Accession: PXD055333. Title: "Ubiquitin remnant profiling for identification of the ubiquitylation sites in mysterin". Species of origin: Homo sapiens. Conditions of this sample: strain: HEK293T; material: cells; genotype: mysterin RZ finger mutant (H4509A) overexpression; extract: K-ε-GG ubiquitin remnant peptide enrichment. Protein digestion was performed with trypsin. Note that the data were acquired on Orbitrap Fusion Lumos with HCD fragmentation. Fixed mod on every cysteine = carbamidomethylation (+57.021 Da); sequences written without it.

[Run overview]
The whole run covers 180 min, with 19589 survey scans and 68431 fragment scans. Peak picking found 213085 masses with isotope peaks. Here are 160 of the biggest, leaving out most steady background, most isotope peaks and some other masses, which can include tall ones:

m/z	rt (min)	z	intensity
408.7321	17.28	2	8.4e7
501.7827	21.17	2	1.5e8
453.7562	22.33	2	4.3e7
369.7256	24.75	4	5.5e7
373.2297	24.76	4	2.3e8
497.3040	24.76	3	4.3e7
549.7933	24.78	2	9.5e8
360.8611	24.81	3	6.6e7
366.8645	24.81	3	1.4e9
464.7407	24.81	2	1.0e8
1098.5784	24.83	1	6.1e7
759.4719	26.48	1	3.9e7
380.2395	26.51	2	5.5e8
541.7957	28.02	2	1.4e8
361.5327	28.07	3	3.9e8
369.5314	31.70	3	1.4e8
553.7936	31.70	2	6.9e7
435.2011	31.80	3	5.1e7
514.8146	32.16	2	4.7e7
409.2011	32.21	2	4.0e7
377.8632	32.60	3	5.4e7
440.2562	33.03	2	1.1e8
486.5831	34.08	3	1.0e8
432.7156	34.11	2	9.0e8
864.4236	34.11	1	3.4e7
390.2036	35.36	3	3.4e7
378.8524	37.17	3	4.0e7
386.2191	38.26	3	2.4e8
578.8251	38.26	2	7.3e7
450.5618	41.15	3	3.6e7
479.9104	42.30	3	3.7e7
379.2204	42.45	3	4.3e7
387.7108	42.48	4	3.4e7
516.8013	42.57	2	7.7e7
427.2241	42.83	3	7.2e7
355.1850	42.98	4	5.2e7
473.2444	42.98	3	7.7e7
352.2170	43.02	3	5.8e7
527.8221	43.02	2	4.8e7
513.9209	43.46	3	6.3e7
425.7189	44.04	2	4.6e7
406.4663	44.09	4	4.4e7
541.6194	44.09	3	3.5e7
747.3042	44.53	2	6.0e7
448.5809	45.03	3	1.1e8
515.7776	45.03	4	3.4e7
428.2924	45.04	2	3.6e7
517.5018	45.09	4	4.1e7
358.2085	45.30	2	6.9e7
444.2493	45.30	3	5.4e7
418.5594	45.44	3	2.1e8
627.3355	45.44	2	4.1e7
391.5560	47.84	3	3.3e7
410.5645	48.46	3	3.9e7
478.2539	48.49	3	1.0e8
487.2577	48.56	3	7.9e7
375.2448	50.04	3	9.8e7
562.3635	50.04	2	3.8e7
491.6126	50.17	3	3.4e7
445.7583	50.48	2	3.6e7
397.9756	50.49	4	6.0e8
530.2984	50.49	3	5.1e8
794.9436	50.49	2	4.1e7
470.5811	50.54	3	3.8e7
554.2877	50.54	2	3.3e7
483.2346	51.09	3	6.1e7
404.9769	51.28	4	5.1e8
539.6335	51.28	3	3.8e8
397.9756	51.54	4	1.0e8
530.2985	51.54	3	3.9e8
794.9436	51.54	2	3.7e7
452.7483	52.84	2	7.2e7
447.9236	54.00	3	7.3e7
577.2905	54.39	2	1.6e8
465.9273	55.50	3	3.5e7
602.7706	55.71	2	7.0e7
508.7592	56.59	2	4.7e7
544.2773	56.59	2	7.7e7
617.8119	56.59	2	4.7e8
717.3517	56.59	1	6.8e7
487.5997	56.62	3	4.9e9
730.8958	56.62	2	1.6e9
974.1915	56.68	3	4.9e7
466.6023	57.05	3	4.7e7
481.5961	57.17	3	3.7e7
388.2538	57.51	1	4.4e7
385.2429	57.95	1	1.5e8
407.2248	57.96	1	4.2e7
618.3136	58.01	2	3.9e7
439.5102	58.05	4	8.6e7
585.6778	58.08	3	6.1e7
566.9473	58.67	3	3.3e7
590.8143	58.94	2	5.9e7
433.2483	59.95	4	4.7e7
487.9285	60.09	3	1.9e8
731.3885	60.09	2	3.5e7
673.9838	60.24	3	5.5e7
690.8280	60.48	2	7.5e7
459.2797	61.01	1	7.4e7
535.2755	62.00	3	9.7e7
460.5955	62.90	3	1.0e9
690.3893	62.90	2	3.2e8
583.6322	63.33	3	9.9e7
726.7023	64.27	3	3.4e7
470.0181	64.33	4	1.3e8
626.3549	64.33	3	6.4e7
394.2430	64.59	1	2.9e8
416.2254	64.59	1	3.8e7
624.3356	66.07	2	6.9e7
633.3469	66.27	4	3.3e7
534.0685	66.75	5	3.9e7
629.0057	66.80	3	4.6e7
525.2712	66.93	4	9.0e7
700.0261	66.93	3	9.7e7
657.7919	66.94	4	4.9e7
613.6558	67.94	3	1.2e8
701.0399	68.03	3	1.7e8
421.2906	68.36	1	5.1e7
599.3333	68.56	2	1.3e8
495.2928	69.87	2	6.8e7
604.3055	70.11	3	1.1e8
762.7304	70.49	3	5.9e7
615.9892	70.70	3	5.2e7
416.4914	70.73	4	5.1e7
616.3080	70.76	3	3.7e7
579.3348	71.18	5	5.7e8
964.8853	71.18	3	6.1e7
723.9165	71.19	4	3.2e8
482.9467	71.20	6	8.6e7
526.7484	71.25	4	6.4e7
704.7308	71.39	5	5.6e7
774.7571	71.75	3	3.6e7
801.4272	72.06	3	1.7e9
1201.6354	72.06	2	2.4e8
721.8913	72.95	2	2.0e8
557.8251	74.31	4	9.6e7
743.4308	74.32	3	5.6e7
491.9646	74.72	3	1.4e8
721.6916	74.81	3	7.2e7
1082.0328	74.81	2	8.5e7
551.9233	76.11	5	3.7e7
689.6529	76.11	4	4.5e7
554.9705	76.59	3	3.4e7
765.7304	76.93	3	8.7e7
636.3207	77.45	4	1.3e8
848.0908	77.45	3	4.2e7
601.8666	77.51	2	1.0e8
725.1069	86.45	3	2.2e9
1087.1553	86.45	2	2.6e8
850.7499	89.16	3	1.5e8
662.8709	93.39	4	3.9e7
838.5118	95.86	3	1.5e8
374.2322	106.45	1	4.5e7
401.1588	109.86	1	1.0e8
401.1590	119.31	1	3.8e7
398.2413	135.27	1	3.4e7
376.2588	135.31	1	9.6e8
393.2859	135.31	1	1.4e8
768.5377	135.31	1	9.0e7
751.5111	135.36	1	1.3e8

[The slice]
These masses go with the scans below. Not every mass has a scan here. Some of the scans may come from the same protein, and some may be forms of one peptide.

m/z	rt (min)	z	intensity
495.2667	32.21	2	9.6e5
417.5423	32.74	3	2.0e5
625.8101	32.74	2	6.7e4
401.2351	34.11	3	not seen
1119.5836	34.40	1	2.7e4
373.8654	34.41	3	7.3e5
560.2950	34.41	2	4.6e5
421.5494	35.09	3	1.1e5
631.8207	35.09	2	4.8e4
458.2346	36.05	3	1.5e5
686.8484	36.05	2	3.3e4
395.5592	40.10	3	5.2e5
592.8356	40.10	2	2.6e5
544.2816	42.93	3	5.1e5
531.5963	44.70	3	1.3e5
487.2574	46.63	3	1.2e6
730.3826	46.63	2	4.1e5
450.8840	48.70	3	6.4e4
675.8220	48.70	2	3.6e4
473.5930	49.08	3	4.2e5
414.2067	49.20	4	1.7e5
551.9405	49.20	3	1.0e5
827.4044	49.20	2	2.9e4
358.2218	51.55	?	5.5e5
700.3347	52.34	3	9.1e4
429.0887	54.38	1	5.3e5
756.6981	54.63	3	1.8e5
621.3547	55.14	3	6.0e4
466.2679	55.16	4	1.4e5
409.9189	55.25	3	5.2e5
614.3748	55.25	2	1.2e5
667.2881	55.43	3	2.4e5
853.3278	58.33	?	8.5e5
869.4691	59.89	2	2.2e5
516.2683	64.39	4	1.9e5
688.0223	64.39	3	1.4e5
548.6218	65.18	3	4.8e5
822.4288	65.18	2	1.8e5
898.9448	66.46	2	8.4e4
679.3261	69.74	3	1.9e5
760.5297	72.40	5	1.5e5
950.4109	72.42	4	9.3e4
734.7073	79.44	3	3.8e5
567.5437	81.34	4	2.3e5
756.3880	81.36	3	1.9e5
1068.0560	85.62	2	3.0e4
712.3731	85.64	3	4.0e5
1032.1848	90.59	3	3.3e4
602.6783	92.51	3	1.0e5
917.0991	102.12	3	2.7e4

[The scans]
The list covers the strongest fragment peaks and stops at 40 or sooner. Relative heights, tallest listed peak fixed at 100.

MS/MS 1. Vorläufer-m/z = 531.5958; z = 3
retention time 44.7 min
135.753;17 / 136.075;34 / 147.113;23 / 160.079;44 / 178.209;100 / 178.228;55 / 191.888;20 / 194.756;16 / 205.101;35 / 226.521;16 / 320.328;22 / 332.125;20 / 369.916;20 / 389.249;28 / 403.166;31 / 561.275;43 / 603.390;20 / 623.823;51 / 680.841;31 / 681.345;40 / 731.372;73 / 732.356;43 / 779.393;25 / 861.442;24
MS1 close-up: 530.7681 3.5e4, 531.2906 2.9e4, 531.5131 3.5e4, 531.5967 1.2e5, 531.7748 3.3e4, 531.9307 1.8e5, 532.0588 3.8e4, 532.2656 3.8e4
Assignment: MTNYDVEHTIK(+114.04)K
How sure: fairly high
Protein: Annexin A6 (ANXA6, P08133)
Fragment assignments: y11^2 at 731.372, y9^2 at 623.823, y10^2 iso1 at 681.345, a2 at 205.101, imm Y at 136.075, y10^2 at 680.841, y2 at 389.249, y1 at 147.113, y4 at 603.390

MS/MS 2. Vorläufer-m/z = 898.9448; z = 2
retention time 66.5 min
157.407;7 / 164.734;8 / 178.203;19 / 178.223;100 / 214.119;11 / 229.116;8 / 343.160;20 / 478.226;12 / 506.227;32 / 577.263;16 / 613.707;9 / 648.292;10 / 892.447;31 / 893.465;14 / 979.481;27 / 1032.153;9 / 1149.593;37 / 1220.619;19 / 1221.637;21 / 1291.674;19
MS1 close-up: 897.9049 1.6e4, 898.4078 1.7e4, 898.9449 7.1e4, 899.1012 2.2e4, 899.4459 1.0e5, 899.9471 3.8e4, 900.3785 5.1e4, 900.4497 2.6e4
Assignment: (+42.01)-SVNYAAGLSPYADK(+114.04)GK
How sure: fairly high
Protein: NAD-dependent protein deacylase sirtuin-6 (SIRT6, Q8N6T7)
Fragment assignments: y10 at 1149.593, b4 at 506.227, y7 at 892.447, y8 at 979.481, b3 at 343.160, y11 at 1220.619, y12 at 1291.674, b5 at 577.263, a4 at 478.226, int(VN) at 214.119, b6 at 648.292, b2 at 229.116

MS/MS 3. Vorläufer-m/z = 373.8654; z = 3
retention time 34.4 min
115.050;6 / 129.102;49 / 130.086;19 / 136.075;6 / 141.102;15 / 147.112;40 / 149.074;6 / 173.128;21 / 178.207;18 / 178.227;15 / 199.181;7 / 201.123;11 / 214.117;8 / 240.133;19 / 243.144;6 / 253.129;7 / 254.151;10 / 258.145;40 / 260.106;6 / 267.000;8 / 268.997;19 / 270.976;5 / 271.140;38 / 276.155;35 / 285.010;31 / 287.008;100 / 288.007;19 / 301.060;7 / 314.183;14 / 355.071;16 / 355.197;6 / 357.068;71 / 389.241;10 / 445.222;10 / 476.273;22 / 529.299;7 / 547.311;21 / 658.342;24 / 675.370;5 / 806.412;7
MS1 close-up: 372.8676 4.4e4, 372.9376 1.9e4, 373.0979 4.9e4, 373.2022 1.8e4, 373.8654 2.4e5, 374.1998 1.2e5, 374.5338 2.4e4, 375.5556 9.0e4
Assignment: AK(+114.04)MQASIEK
How sure: high
Protein: Nucleophosmin (NPM1, P06748)
Fragment assignments: y1-18 at 129.102, y1 at 147.112, y2-18 at 258.145, y2 at 276.155, y6-17 at 658.342, y4 at 476.273, y5 at 547.311, y1-17 at 130.086, b2 at 314.183, b3 at 445.222, y3 at 389.241, y7 at 806.412, y5-18 at 529.299, y6 at 675.370

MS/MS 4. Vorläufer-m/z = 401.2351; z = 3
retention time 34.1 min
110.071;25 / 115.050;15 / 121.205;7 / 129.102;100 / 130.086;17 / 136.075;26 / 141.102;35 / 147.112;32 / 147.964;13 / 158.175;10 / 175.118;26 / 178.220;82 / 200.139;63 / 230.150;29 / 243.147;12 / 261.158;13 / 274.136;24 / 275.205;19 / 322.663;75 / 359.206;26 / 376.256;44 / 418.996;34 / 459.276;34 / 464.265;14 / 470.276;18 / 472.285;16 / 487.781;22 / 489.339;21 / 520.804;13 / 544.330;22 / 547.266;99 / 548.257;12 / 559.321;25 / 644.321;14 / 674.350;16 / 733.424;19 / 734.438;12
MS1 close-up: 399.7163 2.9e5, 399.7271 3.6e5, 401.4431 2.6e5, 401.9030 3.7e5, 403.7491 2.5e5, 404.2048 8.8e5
Assignment: NLK(+114.04)NEITKK
How sure: high
Protein: Coatomer subunit alpha (COPA, P53621)
Fragment assignments: y1-18 at 129.102, a2 at 200.139, y3 at 376.256, y1 at 147.112, y7^2 at 487.781, y8^2 at 544.330, y4 at 489.339, y2 at 275.205, b3 at 470.276, y1-17 at 130.086

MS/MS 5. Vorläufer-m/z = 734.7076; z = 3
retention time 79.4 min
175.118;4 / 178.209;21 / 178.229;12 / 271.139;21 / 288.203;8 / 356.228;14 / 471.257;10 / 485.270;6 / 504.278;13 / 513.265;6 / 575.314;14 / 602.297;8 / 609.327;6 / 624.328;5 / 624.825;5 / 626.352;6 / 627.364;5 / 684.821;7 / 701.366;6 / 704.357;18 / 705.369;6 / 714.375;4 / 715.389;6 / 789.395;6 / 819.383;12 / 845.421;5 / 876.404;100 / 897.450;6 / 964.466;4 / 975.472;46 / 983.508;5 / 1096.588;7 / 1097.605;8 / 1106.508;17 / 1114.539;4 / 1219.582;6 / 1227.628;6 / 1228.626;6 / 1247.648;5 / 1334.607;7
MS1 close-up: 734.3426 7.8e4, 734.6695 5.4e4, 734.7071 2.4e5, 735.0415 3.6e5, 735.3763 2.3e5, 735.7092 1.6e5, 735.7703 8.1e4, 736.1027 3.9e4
Assignment: VGNIEIK(+114.04)DLMVGDEASELR
How sure: high
Protein: Actin-related protein 2 (ACTR2, P61160)
Fragment assignments: y8 at 876.404, y9 at 975.472, b3 at 271.139, y6 at 704.357, y10 at 1106.508, int(IK(+114.04)) at 356.228, y5 at 575.314, y4 at 504.278, y7 at 819.383, int(IK(+114.04)D) at 471.257, y2 at 288.203, int(K(+114.04)DLM) at 602.297, b9 at 1096.588, y12 at 1334.607, b5 at 513.265, b6 at 626.352, b10 iso1 at 1228.626, a5 at 485.270, b10 at 1227.628, y11 at 1219.582, b6-17 at 609.327, y14^2 at 845.421, b8 at 983.508, y1 at 175.118

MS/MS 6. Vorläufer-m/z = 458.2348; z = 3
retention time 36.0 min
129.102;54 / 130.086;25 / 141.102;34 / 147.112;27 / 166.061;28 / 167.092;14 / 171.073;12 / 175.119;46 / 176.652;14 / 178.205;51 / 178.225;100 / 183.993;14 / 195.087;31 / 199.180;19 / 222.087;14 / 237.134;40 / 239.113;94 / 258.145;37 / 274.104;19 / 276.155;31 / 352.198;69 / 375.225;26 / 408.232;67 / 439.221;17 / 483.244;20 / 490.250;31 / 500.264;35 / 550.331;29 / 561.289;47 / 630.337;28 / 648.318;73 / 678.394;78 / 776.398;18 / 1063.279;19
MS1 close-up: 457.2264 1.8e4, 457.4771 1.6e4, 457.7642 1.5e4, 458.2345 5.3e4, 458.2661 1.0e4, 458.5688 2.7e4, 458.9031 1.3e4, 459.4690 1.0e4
Assignment: THIMK(+114.04)SADVEK
How sure: high
Protein: TIP41-like protein (TIPRL, O75663)
Fragment assignments: b2 at 239.113, y6 at 648.318, b3 at 352.198, y1-18 at 129.102, y5 at 561.289, y2-18 at 258.145, y2 at 276.155, y4 at 490.250, y1 at 147.112, y3 at 375.225, y1-17 at 130.086, b4 at 483.244, int(SAD) at 274.104

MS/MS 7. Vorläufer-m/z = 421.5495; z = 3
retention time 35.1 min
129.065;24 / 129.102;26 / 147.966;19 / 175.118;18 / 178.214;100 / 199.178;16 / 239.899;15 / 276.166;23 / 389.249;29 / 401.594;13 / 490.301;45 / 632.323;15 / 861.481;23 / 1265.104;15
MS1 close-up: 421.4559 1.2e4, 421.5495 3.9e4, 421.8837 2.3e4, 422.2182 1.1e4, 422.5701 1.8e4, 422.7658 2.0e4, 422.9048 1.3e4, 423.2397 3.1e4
Assignment: GAGTDEK(+114.04)TLTR
How sure: high
Protein: Annexin A6 (ANXA6, P08133)
Fragment assignments: y4 at 490.301, y3 at 389.249, b2 at 129.065, y6 at 861.481, y2 at 276.166, y1 at 175.118

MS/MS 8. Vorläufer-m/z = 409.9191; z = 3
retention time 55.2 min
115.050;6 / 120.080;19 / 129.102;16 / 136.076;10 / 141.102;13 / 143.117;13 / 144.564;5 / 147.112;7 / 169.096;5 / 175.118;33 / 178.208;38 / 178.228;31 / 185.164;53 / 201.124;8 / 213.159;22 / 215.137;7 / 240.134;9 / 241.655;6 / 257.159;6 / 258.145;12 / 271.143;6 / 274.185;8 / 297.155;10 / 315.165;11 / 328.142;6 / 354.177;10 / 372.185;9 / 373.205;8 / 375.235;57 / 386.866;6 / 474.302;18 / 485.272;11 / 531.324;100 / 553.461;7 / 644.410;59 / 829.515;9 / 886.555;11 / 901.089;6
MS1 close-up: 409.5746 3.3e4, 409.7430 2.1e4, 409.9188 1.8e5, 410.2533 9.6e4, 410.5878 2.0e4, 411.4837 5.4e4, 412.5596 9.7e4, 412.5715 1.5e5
Assignment: VLEK(+114.04)LGVTVR
How sure: high
Protein: Actin-related protein 2 (ACTR2, P61160)
Fragment assignments: y5 at 531.324, y6 at 644.410, y3 at 375.235, a2 at 185.164, y1 at 175.118, b2 at 213.159, y4 at 474.302, int(GVT) at 258.145, int(LEK(+114.04)) at 485.272, y7 at 886.555, int(EK(+114.04)-18) at 354.177, int(GVT-18) at 240.134, int(EK(+114.04)) at 372.185, y2 at 274.185, int(VT) at 201.124, y2-17 at 257.159

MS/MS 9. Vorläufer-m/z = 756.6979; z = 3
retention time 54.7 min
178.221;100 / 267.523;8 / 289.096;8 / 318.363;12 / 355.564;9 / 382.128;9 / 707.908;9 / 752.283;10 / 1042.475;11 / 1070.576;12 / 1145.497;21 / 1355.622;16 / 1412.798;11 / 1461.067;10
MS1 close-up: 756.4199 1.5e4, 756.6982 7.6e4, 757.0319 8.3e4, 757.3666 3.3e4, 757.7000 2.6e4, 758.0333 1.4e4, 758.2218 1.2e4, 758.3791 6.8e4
Assignment: GK(+114.04)PVEKCPLSGACYSPEFK
How sure: very low
Other possibilities: GKPVEK(+114.04)CPLSGACYSPEFK, very low
The site of the modification is ambiguous.
Protein: Coatomer subunit alpha (COPA, P53621), if the peptide is right
Fragment assignments, assuming the first: y10 at 1145.497, y12 at 1355.622

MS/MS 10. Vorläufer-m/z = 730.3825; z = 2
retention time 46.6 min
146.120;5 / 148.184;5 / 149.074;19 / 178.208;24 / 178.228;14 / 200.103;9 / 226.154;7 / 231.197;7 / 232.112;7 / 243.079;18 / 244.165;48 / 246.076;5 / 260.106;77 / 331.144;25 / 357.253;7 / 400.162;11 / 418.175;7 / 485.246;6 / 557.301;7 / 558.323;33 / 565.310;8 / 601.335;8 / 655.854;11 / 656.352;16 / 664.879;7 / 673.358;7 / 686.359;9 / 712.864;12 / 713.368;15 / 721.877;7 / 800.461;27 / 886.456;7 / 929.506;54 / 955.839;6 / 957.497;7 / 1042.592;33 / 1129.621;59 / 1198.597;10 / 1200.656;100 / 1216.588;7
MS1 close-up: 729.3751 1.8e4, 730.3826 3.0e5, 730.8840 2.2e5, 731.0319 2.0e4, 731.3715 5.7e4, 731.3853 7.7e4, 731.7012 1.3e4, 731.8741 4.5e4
Assignment: MQASIEK(+114.04)GGSLPK
How sure: high
Protein: Nucleophosmin (NPM1, P06748)
Fragment assignments: y11 at 1200.656, b2 at 260.106, y10 at 1129.621, y8 at 929.506, y2 at 244.165, y6 at 558.323, y9 at 1042.592, y7 at 800.461, b3 at 331.144, b2-17 at 243.079, y12-17^2 at 656.352, b4-18 at 400.162, y12-18^2 at 655.854, b11-18 at 1198.597, int(QA) at 200.103, y10^2 at 565.310, b11 at 1216.588, a2 at 232.112, b4 at 418.175, y2-18 at 226.154, y3 at 357.253

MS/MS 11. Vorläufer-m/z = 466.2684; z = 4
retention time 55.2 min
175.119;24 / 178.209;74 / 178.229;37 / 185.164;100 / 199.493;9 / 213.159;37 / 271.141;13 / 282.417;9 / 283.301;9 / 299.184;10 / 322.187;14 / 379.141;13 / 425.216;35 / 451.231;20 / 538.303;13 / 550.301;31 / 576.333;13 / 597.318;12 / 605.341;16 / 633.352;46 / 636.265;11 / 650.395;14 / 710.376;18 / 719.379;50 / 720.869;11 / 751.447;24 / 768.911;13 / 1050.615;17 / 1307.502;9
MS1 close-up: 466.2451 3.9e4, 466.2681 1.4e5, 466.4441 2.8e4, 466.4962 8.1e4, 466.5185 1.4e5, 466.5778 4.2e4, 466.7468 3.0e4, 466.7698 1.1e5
Assignment: LVLVGDGGTGK(+114.04)TTFVKR
How sure: high
Protein: GTP-binding nuclear protein Ran (RAN, P62826)
Fragment assignments: a2 at 185.164, y13^2 at 719.379, y11^2 at 633.352, b2 at 213.159, y6 at 751.447, y1 at 175.119, y13-18^2 at 710.376, y8 at 1050.615, y5 at 650.395, y9^2 at 576.333, y14^2 at 768.911

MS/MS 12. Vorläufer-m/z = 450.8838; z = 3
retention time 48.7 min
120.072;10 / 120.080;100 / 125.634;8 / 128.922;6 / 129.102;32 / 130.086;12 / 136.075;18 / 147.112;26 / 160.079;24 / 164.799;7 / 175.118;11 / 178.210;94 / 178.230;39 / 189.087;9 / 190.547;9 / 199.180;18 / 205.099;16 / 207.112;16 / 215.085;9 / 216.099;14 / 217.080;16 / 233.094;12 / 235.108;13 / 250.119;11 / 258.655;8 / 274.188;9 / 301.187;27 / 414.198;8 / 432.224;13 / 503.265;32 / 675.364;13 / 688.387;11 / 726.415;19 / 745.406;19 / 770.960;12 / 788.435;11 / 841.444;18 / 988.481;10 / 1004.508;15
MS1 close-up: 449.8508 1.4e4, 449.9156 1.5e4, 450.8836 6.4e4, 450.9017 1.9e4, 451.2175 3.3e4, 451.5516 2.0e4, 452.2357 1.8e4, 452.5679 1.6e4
Assignment: MTNYDVEHTIK
How sure: high
Protein: Annexin A6 (ANXA6, P08133)
Fragment assignments: y1-18 at 129.102, y1 at 147.112, y6 at 726.415, y7 at 841.444, imm Y at 136.075, a2 at 205.099, y8 at 1004.508, b2 at 233.094, y1-17 at 130.086, b2-18 at 215.085

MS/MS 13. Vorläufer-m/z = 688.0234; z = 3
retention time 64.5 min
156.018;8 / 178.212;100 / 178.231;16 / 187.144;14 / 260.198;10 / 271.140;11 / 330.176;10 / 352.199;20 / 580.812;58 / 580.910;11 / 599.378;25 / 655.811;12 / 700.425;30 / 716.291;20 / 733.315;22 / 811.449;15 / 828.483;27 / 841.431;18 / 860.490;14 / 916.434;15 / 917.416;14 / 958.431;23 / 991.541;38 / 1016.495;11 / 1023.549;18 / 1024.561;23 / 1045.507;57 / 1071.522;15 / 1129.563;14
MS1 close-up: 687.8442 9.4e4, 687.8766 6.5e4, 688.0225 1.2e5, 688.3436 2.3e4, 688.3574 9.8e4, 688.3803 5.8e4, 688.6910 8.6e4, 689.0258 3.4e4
Assignment: KPDEDMK(+114.04)LYQTPLELK
How sure: fairly high
Protein: Nuclear pore complex protein Nup98-Nup96 (NUP98, P52948)
Fragment assignments: y8 at 991.541, y6 at 700.425, y7 at 828.483, y5 at 599.378, b7 at 958.431, b6 at 716.291, b8 at 1071.522, y2 at 260.198

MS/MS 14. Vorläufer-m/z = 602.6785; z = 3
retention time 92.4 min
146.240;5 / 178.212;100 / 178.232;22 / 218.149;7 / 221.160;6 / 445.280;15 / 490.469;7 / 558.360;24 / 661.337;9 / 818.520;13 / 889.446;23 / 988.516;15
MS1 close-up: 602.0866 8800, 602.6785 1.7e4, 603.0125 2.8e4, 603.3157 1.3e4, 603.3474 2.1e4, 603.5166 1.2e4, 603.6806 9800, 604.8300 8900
Assignment: MK(+114.04)LSSLDVFIIGAVAK
How sure: fairly high
Protein: Peroxisomal membrane protein PMP34 (SLC25A17, O43808)
Fragment assignments: y6 at 558.360, b7 at 889.446, b8 at 988.516, y5 at 445.280, y8 at 818.520, b5 at 661.337, y2 at 218.149

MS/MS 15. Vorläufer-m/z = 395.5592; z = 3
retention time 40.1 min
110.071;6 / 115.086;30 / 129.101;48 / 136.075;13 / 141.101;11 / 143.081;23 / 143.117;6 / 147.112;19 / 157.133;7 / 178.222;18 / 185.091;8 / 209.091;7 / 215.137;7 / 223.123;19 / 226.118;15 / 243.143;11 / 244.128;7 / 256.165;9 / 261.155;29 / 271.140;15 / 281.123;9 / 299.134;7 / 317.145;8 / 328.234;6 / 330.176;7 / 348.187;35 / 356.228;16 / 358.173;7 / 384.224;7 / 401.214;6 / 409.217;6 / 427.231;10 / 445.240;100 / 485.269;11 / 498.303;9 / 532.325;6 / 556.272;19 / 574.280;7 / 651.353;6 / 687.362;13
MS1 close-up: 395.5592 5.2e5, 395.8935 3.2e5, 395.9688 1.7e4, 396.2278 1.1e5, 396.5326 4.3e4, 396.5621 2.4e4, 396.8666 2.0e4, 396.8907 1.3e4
Assignment: AALK(+114.04)LEPSNK
How sure: high
Protein: Peptidyl-prolyl cis-trans isomerase FKBP8 (FKBP8, Q14318)
Fragment assignments: y4 at 445.240, y1-18 at 129.101, y3 at 348.187, a2 at 115.086, y2 at 261.155, b2 at 143.081, y5-18 at 556.272, y4^2 at 223.123, y1 at 147.112, int(LK(+114.04)) at 356.228, y6 at 687.362, int(K(+114.04)LE) at 485.269, y2-18 at 243.143, y4-18 at 427.231, int(PSN-18) at 281.123, b3 at 256.165, b4 at 498.303, int(PS) at 185.091, int(PSN) at 299.134, y5 at 574.280, y2-17 at 244.128, y3-18 at 330.176, int(LK(+114.04)-28) at 328.234

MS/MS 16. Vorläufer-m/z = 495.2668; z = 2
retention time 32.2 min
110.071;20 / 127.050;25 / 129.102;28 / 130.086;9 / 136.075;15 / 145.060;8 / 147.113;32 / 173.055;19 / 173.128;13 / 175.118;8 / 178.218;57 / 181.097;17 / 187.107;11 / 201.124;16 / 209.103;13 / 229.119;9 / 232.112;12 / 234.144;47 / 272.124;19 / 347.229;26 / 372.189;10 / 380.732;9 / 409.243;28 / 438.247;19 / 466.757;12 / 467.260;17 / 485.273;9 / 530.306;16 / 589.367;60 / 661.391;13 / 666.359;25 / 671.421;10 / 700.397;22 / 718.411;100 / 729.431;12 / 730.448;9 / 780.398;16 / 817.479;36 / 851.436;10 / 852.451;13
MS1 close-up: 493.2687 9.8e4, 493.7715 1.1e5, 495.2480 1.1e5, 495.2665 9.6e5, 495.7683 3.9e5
Assignment: GDVEK(+114.04)LSK
How sure: high
Protein: Actin-related protein 2 (ACTR2, P61160)
Fragment assignments: y5 at 718.411, y4 at 589.367, y2 at 234.144, y6 at 817.479, y1 at 147.113, y6^2 at 409.243, y1-18 at 129.102, y3 at 347.229, y5-18 at 700.397, b2 at 173.055, b3 at 272.124, int(EK(+114.04)L-18) at 467.260, int(LS) at 201.124, int(LS-28) at 173.128, y7^2 at 466.757, int(EK(+114.04)) at 372.189, y1-17 at 130.086, int(VE) at 229.119, int(EK(+114.04)L) at 485.273, a2 at 145.060

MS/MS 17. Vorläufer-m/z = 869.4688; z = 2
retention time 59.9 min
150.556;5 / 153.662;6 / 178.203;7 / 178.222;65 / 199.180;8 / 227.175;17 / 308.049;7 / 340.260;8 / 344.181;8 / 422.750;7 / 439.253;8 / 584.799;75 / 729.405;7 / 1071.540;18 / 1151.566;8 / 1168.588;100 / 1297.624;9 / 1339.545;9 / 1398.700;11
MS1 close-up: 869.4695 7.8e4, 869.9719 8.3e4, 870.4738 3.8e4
Assignment: ILLTEPPMNPTK(+114.04)NR
How sure: fairly high
Protein: Actin-related protein 2 (ACTR2, P61160)
Fragment assignments: y9 at 1168.588, y9^2 at 584.799, y8 at 1071.540, b2 at 227.175, y11 at 1398.700, y10 at 1297.624, a2 at 199.180, b3 at 340.260, int(LTE) at 344.181, y9-17 at 1151.566, y5 at 729.405

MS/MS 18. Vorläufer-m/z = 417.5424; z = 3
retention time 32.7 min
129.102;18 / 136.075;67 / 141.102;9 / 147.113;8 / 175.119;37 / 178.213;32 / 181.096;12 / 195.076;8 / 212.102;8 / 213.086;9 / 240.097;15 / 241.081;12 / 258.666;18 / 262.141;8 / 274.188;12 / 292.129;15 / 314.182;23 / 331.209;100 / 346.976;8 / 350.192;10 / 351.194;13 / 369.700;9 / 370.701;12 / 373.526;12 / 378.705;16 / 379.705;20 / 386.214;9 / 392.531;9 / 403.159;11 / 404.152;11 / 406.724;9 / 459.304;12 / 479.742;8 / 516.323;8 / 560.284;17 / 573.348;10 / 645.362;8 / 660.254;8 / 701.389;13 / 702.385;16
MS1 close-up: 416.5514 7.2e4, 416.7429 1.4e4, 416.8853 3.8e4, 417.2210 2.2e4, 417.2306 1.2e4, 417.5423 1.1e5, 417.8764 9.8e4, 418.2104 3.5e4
Assignment: QEYQEK(+114.04)GVR
How sure: high
Protein: Actin-related protein 2 (ACTR2, P61160)
Fragment assignments: y3 at 331.209, imm Y at 136.075, y1 at 175.119, y3-17 at 314.182, y5 at 702.385, b2-18 at 240.097, int(YQ) at 292.129, b2-17 at 241.081, y2 at 274.188, b3-18 at 403.159, y4 at 573.348, y6-18^2 at 406.724

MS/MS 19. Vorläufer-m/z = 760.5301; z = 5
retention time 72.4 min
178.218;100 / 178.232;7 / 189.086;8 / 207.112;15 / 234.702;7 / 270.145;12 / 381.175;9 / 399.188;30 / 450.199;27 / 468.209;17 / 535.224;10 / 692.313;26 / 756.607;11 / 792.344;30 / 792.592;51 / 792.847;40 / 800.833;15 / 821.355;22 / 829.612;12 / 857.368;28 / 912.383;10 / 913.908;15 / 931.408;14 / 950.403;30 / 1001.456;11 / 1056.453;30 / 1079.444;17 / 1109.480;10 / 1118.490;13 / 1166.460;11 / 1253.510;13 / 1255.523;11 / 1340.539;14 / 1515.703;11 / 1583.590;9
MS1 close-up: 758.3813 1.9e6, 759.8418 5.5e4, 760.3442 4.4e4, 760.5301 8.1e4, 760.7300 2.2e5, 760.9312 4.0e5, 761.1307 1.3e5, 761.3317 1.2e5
Assignment: (-17.03)-QSVTSFPDADAFHHQVHDDDLLSSSEEECK(+114.04)DR
How sure: fairly high
Protein: Emerin (EMD, P50402)
Fragment assignments: y6 at 950.403, b4 at 399.188, y4 at 692.313, y5 at 821.355, b5-18 at 468.209, y7 at 1079.444, y10 at 1340.539, y9 at 1253.510, a3 at 270.145, y8 at 1166.460, b4-18 at 381.175

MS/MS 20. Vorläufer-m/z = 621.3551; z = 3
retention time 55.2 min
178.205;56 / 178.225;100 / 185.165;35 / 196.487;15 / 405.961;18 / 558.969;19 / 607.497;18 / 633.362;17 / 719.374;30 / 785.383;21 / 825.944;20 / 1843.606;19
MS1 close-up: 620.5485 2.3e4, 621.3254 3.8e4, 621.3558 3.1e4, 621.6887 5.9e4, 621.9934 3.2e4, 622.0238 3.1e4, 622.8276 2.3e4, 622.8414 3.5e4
Assignment: LVLVGDGGTGKTTFVK(+114.04)R
How sure: very low
Other possibilities: LVLVGDGGTGK(+114.04)TTFVKR, very low
The site of the modification is ambiguous.
Protein: GTP-binding nuclear protein Ran (RAN, P62826), if the peptide is right
Fragment assignments, assuming the first: a2 at 185.165, y13^2 at 719.374, y11^2 at 633.362

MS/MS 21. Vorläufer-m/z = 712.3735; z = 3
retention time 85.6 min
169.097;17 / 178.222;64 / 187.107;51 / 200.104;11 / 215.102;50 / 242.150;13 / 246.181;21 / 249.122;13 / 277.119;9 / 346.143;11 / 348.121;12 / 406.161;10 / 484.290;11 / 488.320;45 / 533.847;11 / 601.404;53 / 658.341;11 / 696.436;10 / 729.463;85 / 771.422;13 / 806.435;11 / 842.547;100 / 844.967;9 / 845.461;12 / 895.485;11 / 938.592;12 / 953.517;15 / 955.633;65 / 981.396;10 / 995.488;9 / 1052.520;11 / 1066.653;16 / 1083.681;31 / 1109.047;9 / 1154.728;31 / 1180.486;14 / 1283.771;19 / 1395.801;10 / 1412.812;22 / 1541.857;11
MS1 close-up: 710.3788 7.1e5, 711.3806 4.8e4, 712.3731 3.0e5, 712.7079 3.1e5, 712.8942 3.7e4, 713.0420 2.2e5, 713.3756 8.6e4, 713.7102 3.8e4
Assignment: VDMTFEEEAQLLQLK(+114.04)VK
How sure: high
Protein: Peptidyl-prolyl cis-trans isomerase FKBP8 (FKBP8, Q14318)
Fragment assignments: y6 at 842.547, y5 at 729.463, y7 at 955.633, y4 at 601.404, a2 at 187.107, b2 at 215.102, y3 at 488.320, y9 at 1154.728, y8 at 1083.681, y11 at 1412.812, y2 at 246.181, y10 at 1283.771, b10 at 1180.486, int(QL) at 242.150, int(TF) at 249.122, int(DMT) at 348.121, int(AQ) at 200.104, b3 at 346.143, y12 at 1541.857, int(QLK(+114.04)) at 484.290, y14^2 at 895.485, int(FEE) at 406.161, b8 at 981.396, y13^2 at 844.967, int(FE) at 277.119

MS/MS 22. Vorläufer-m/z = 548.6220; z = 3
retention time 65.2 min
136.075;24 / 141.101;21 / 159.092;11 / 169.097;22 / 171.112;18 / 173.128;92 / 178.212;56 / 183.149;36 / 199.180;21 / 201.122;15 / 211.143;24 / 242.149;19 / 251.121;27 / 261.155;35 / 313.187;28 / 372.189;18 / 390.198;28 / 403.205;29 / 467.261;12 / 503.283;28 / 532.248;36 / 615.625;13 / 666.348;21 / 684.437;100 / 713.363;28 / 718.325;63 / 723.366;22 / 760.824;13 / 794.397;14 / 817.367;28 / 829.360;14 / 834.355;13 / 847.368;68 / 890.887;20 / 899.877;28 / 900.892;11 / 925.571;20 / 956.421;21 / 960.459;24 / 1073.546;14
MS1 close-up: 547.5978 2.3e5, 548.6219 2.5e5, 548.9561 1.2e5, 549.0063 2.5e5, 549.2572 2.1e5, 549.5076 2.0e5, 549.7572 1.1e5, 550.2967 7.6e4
Assignment: SIQK(+114.04)LIEWENNR
How sure: high
Protein: Cysteine-rich hydrophobic domain-containing protein 1 (CHIC1, Q5VXU3)
Fragment assignments: a2 at 173.128, y6 at 847.368, y5 at 718.325, y4 at 532.248, y3 at 403.205, y10-18^2 at 713.363, y7 at 960.459, b2 at 201.122, y6-18 at 829.360, y8 at 1073.546, imm W at 159.092

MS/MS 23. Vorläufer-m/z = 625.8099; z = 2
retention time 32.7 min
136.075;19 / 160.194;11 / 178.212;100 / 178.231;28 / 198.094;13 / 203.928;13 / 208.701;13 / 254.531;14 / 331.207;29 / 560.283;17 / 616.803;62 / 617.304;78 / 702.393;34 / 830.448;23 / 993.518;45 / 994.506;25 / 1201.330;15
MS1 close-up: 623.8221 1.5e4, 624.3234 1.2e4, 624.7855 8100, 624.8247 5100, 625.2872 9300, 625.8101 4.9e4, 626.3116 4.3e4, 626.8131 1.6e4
Assignment: QEYQEK(+114.04)GVR
How sure: high
Protein: Actin-related protein 2 (ACTR2, P61160)
Fragment assignments: p-17^2 at 617.304, p-18^2 at 616.803, y7 at 993.518, y5 at 702.393, y3 at 331.207, y6 at 830.448, imm Y at 136.075

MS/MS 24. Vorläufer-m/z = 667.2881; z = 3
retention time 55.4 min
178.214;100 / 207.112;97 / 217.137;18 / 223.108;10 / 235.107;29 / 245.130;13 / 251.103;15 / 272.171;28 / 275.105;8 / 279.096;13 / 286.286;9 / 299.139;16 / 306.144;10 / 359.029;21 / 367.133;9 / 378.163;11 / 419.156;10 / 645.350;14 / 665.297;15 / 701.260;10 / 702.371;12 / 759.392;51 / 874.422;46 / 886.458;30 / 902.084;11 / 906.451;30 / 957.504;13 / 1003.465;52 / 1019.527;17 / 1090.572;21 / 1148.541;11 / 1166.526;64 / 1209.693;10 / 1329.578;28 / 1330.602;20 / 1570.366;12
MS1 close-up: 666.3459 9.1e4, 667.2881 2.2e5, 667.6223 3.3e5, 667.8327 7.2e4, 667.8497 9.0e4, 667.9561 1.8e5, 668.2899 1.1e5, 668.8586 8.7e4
Assignment: AYADSYYYEDGGMK(+114.04)PR
How sure: high
Protein: Coiled-coil domain-containing protein 50 (CCDC50, Q8IVM0)
Fragment assignments: a2 at 207.112, y9 at 1166.526, y8 at 1003.465, y6 at 759.392, y7 at 874.422, b2 at 235.107, y10 at 1329.578, y2 at 272.171, y10^2 at 665.297, int(SY) at 251.103, y4 at 645.350, y5 at 702.371, b3 at 306.144, int(SY-28) at 223.108

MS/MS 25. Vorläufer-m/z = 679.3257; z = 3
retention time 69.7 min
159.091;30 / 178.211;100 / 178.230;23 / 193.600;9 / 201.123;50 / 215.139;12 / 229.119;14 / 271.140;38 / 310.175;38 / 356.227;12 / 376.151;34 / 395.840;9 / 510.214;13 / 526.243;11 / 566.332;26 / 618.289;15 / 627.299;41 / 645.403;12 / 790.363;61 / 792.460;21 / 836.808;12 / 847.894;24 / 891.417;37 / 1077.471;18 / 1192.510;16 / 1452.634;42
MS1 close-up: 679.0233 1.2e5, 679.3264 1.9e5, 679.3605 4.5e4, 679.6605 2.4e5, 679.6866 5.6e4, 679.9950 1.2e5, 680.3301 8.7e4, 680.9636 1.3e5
Assignment: EVIK(+114.04)PYDWTYTTDYK
How sure: high
Protein: TIP41-like protein (TIPRL, O75663)
Fragment assignments: y6 at 790.363, a2 at 201.123, y11 at 1452.634, y5 at 627.299, y2 at 310.175, y7 at 891.417, int(PYD) at 376.151, imm W at 159.091, b4-18 at 566.332, y12^2 at 847.894, y8 at 1077.471, y9 at 1192.510, int(K(+114.04)PYD) at 618.289, b2 at 229.119, int(IK(+114.04)) at 356.227, y4 at 526.243

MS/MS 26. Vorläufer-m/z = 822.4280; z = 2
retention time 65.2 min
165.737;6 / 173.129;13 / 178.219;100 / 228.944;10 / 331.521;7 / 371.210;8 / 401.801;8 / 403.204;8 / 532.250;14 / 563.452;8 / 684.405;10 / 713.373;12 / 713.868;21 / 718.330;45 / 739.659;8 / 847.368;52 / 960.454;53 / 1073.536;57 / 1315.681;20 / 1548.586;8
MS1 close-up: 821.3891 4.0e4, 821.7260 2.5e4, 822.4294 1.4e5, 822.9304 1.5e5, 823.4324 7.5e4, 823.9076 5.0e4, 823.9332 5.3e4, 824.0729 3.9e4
Same neutral mass as scan 22, in a different charge state and at about the same time. Shared peaks include that scan's y3, y4, y5, y6, y7 and y8.
Assignment: SIQK(+114.04)LIEWENNR
How sure: high
Protein: Cysteine-rich hydrophobic domain-containing protein 1 (CHIC1, Q5VXU3)
Fragment assignments: y8 at 1073.536, y7 at 960.454, y6 at 847.368, y5 at 718.330, y10-17^2 at 713.868, y9 at 1315.681, y4 at 532.250, a2 at 173.129, y10-18^2 at 713.373, b5 at 684.405, y3 at 403.204

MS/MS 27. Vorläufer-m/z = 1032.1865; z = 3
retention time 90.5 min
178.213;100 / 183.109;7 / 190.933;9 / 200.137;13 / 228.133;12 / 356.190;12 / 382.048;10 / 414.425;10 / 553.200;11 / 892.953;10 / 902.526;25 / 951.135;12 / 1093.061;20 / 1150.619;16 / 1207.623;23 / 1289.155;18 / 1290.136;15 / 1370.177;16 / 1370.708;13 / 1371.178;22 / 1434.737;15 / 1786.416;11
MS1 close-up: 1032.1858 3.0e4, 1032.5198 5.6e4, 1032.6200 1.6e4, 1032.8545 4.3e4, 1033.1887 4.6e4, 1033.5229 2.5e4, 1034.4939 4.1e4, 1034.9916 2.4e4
Assignment: NLQYYDISAK(+114.04)SNYNFEKPFLWLAR
How sure: low
Other possibilities: NLQYYDISAKSNYNFEK(+114.04)PFLWLAR, very low
The site of the modification is ambiguous.
Protein: GTP-binding nuclear protein Ran (RAN, P62826), if the peptide is right
Fragment assignments, assuming the first: y7 at 902.526, y17^2 at 1093.061, y21^2 at 1370.177, a2 at 200.137, b2 at 228.133, b3 at 356.190, y14^2 at 892.953

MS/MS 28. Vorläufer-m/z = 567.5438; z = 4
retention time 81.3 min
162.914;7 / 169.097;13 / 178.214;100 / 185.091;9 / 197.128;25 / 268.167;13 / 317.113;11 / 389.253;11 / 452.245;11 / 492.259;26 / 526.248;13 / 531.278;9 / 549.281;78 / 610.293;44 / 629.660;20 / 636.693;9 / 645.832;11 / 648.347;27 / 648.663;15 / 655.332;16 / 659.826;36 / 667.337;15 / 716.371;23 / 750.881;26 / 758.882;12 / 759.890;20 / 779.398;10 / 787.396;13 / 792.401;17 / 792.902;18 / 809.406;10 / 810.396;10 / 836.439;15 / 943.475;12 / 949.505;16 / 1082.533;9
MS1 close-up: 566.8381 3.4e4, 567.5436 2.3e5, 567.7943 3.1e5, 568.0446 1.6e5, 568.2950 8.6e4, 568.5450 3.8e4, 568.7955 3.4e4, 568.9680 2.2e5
Assignment: VPAPSIEDICHVLSTVCK(+114.04)K
How sure: fairly high
Protein: Replication factor C subunit 3 (RFC3, P40938)
Fragment assignments: y3 at 549.281, b11^2 at 610.293, b12^2 at 659.826, y4 at 648.347, b14-18^2 at 750.881, b2 at 197.128, b13^2 at 716.371, b14^2 at 759.890, int(PSIEDI) at 655.332, y7 at 949.505, y16^3 at 667.337, y6 at 836.439, int(PA) at 169.097, y12^2 at 787.396, b3 at 268.167, y15-17^2 at 943.475, b5 at 452.245, y2 at 389.253, b8 at 809.406, b15^2 at 810.396, b10 at 1082.533, int(PS) at 185.091

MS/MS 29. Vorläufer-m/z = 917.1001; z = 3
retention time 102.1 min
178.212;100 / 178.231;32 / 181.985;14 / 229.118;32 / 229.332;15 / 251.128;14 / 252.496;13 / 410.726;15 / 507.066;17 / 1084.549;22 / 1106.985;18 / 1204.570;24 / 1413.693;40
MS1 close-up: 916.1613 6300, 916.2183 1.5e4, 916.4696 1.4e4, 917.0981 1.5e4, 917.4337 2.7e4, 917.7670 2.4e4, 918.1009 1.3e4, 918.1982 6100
Assignment: VENPFDFMENISLEGK(+114.04)TNFFEK
How sure: low
Protein: Ribonucleoside-diphosphate reductase subunit M2 (RRM2, P31350), if the peptide is right
Fragment assignments: y11 at 1413.693, b2 at 229.118, y8 at 1084.549

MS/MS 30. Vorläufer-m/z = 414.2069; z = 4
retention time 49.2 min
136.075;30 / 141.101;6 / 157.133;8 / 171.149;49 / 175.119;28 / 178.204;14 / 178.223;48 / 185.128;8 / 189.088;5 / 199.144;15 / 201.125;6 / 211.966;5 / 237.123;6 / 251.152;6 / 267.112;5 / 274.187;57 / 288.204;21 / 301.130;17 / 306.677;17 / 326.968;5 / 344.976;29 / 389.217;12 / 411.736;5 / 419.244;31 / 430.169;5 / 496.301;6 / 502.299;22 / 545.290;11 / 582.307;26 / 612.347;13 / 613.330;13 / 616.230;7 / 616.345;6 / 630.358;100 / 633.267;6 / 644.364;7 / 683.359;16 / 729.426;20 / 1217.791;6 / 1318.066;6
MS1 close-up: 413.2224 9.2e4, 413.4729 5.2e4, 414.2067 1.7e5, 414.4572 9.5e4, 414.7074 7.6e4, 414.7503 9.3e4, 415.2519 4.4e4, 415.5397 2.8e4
Assignment: LYHEADK(+114.04)TYMLR
How sure: fairly high
Protein: TIP41-like protein (TIPRL, O75663)
Fragment assignments: y3 at 419.244, imm Y at 136.075, y1 at 175.119, y4 at 582.307, y2 at 288.204, y5 at 683.359

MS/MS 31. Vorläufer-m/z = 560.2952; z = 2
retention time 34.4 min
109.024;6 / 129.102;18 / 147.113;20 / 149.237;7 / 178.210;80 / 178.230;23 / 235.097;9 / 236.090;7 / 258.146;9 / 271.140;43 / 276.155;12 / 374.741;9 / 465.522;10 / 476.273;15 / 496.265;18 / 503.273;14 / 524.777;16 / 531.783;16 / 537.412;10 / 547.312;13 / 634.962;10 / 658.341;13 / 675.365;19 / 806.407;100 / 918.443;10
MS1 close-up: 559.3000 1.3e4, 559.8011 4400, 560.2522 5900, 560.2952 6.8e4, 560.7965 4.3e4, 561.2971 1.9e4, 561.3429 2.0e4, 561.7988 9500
The same neutral mass as scan 3, in a different charge state and at about the same time. Shared peaks include that scan's y1, y2, y4, y5, y6 and y7.
Assignment: AK(+114.04)MQASIEK
How sure: high
Protein: Nucleophosmin (NPM1, P06748)
Fragment assignments: y7 at 806.407, y1 at 147.113, y6 at 675.365, y1-18 at 129.102, y8^2 at 524.777, y4 at 476.273, y6-17 at 658.341, y5 at 547.312, y2 at 276.155, y2-18 at 258.146

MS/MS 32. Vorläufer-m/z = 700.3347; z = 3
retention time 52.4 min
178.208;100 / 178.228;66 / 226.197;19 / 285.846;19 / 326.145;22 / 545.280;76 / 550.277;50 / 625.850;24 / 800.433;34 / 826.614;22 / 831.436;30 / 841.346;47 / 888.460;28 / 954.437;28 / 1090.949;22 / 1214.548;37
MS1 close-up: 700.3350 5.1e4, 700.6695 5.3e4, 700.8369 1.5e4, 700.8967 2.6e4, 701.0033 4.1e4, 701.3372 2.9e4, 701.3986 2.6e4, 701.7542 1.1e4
Assignment: TSHWEEAIQETK(+114.04)GGAANR
How sure: fairly high
Protein: N-acylneuraminate-9-phosphatase (NANP, Q8TBE9)
Fragment assignments: y6 at 545.280, b7 at 841.346, y8 at 888.460, b8 at 954.437, b3 at 326.145

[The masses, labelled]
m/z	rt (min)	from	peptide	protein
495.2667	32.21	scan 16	GDVEK(+114.04)LSK	ACTR2
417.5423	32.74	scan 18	QEYQEK(+114.04)GVR	ACTR2
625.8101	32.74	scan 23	QEYQEK(+114.04)GVR	ACTR2
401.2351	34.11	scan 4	NLK(+114.04)NEITKK	COPA
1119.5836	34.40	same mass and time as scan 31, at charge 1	AK(+114.04)MQASIEK	NPM1
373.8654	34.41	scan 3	AK(+114.04)MQASIEK	NPM1
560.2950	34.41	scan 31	AK(+114.04)MQASIEK	NPM1
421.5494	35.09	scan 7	GAGTDEK(+114.04)TLTR	ANXA6
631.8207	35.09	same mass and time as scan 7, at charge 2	GAGTDEK(+114.04)TLTR	ANXA6
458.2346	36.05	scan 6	THIMK(+114.04)SADVEK	TIPRL
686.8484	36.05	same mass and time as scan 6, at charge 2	THIMK(+114.04)SADVEK	TIPRL
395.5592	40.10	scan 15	AALK(+114.04)LEPSNK	FKBP8
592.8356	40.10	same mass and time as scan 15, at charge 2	AALK(+114.04)LEPSNK	FKBP8
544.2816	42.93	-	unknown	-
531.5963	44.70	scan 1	MTNYDVEHTIK(+114.04)K	ANXA6
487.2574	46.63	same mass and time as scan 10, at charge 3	MQASIEK(+114.04)GGSLPK	NPM1
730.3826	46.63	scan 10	MQASIEK(+114.04)GGSLPK	NPM1
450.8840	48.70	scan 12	MTNYDVEHTIK	ANXA6
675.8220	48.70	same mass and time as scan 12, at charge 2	MTNYDVEHTIK	ANXA6
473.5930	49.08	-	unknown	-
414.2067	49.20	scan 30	LYHEADK(+114.04)TYMLR	TIPRL
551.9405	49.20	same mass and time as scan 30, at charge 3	LYHEADK(+114.04)TYMLR	TIPRL
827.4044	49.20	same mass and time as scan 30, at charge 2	LYHEADK(+114.04)TYMLR	TIPRL
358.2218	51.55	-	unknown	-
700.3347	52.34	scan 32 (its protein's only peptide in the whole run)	TSHWEEAIQETK(+114.04)GGAANR	NANP (rests on one peptide)
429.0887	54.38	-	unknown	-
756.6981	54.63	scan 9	GK(+114.04)PVEKCPLSGACYSPEFK (only a guess)	COPA, if the peptide is right
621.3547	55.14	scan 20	LVLVGDGGTGKTTFVK(+114.04)R (only a guess)	RAN, if the peptide is right
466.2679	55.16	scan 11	LVLVGDGGTGK(+114.04)TTFVKR	RAN
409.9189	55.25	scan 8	VLEK(+114.04)LGVTVR	ACTR2
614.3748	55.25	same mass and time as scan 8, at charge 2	VLEK(+114.04)LGVTVR	ACTR2
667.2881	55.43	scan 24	AYADSYYYEDGGMK(+114.04)PR	CCDC50
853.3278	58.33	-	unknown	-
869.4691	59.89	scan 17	ILLTEPPMNPTK(+114.04)NR	ACTR2
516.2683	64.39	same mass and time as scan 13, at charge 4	KPDEDMK(+114.04)LYQTPLELK	NUP98
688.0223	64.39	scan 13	KPDEDMK(+114.04)LYQTPLELK	NUP98
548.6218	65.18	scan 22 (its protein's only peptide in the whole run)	SIQK(+114.04)LIEWENNR	CHIC1 (rests on one peptide)
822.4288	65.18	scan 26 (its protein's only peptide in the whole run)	SIQK(+114.04)LIEWENNR	CHIC1 (rests on one peptide)
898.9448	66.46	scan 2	(+42.01)-SVNYAAGLSPYADK(+114.04)GK	SIRT6
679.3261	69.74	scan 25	EVIK(+114.04)PYDWTYTTDYK	TIPRL
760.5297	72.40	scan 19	(-17.03)-QSVTSFPDADAFHHQVHDDDLLSSSEEECK(+114.04)DR	EMD
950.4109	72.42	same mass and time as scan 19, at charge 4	(-17.03)-QSVTSFPDADAFHHQVHDDDLLSSSEEECK(+114.04)DR	EMD
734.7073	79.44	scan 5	VGNIEIK(+114.04)DLMVGDEASELR	ACTR2
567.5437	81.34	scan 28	VPAPSIEDICHVLSTVCK(+114.04)K	RFC3
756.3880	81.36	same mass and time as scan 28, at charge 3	VPAPSIEDICHVLSTVCK(+114.04)K	RFC3
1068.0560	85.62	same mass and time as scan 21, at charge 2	VDMTFEEEAQLLQLK(+114.04)VK	FKBP8
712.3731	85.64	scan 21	VDMTFEEEAQLLQLK(+114.04)VK	FKBP8
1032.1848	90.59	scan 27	NLQYYDISAK(+114.04)SNYNFEKPFLWLAR (uncertain)	RAN, if the peptide is right
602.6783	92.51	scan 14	MK(+114.04)LSSLDVFIIGAVAK	SLC25A17
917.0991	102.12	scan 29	VENPFDFMENISLEGK(+114.04)TNFFEK (uncertain)	RRM2, if the peptide is right

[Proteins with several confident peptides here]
- Scans 1, 7 and 12: 3 peptides of Annexin A6 (ANXA6, P08133). These scans cover residues 569-580 and 614-624 of its 673 residues.
- Scans 3, 10 and 31: 2 peptides of Nucleophosmin (NPM1, P06748). These scans cover residues 249-263 of its 294 residues.
- Scans 5, 8, 16, 17, 18 and 23: 5 peptides of Actin-related protein 2 (ACTR2, P61160). These scans cover residues 47-65, 107-120, 332-339 and 376-394 of its 394 residues.
- Scans 6, 25 and 30: 3 peptides of TIP41-like protein (TIPRL, O75663). These scans cover residues 25-35, 103-117 and 201-212 of its 272 residues.
- Scans 15 and 21: 2 peptides of Peptidyl-prolyl cis-trans isomerase FKBP8 (FKBP8, Q14318). These scans cover residues 257-273 and 331-340 of its 412 residues.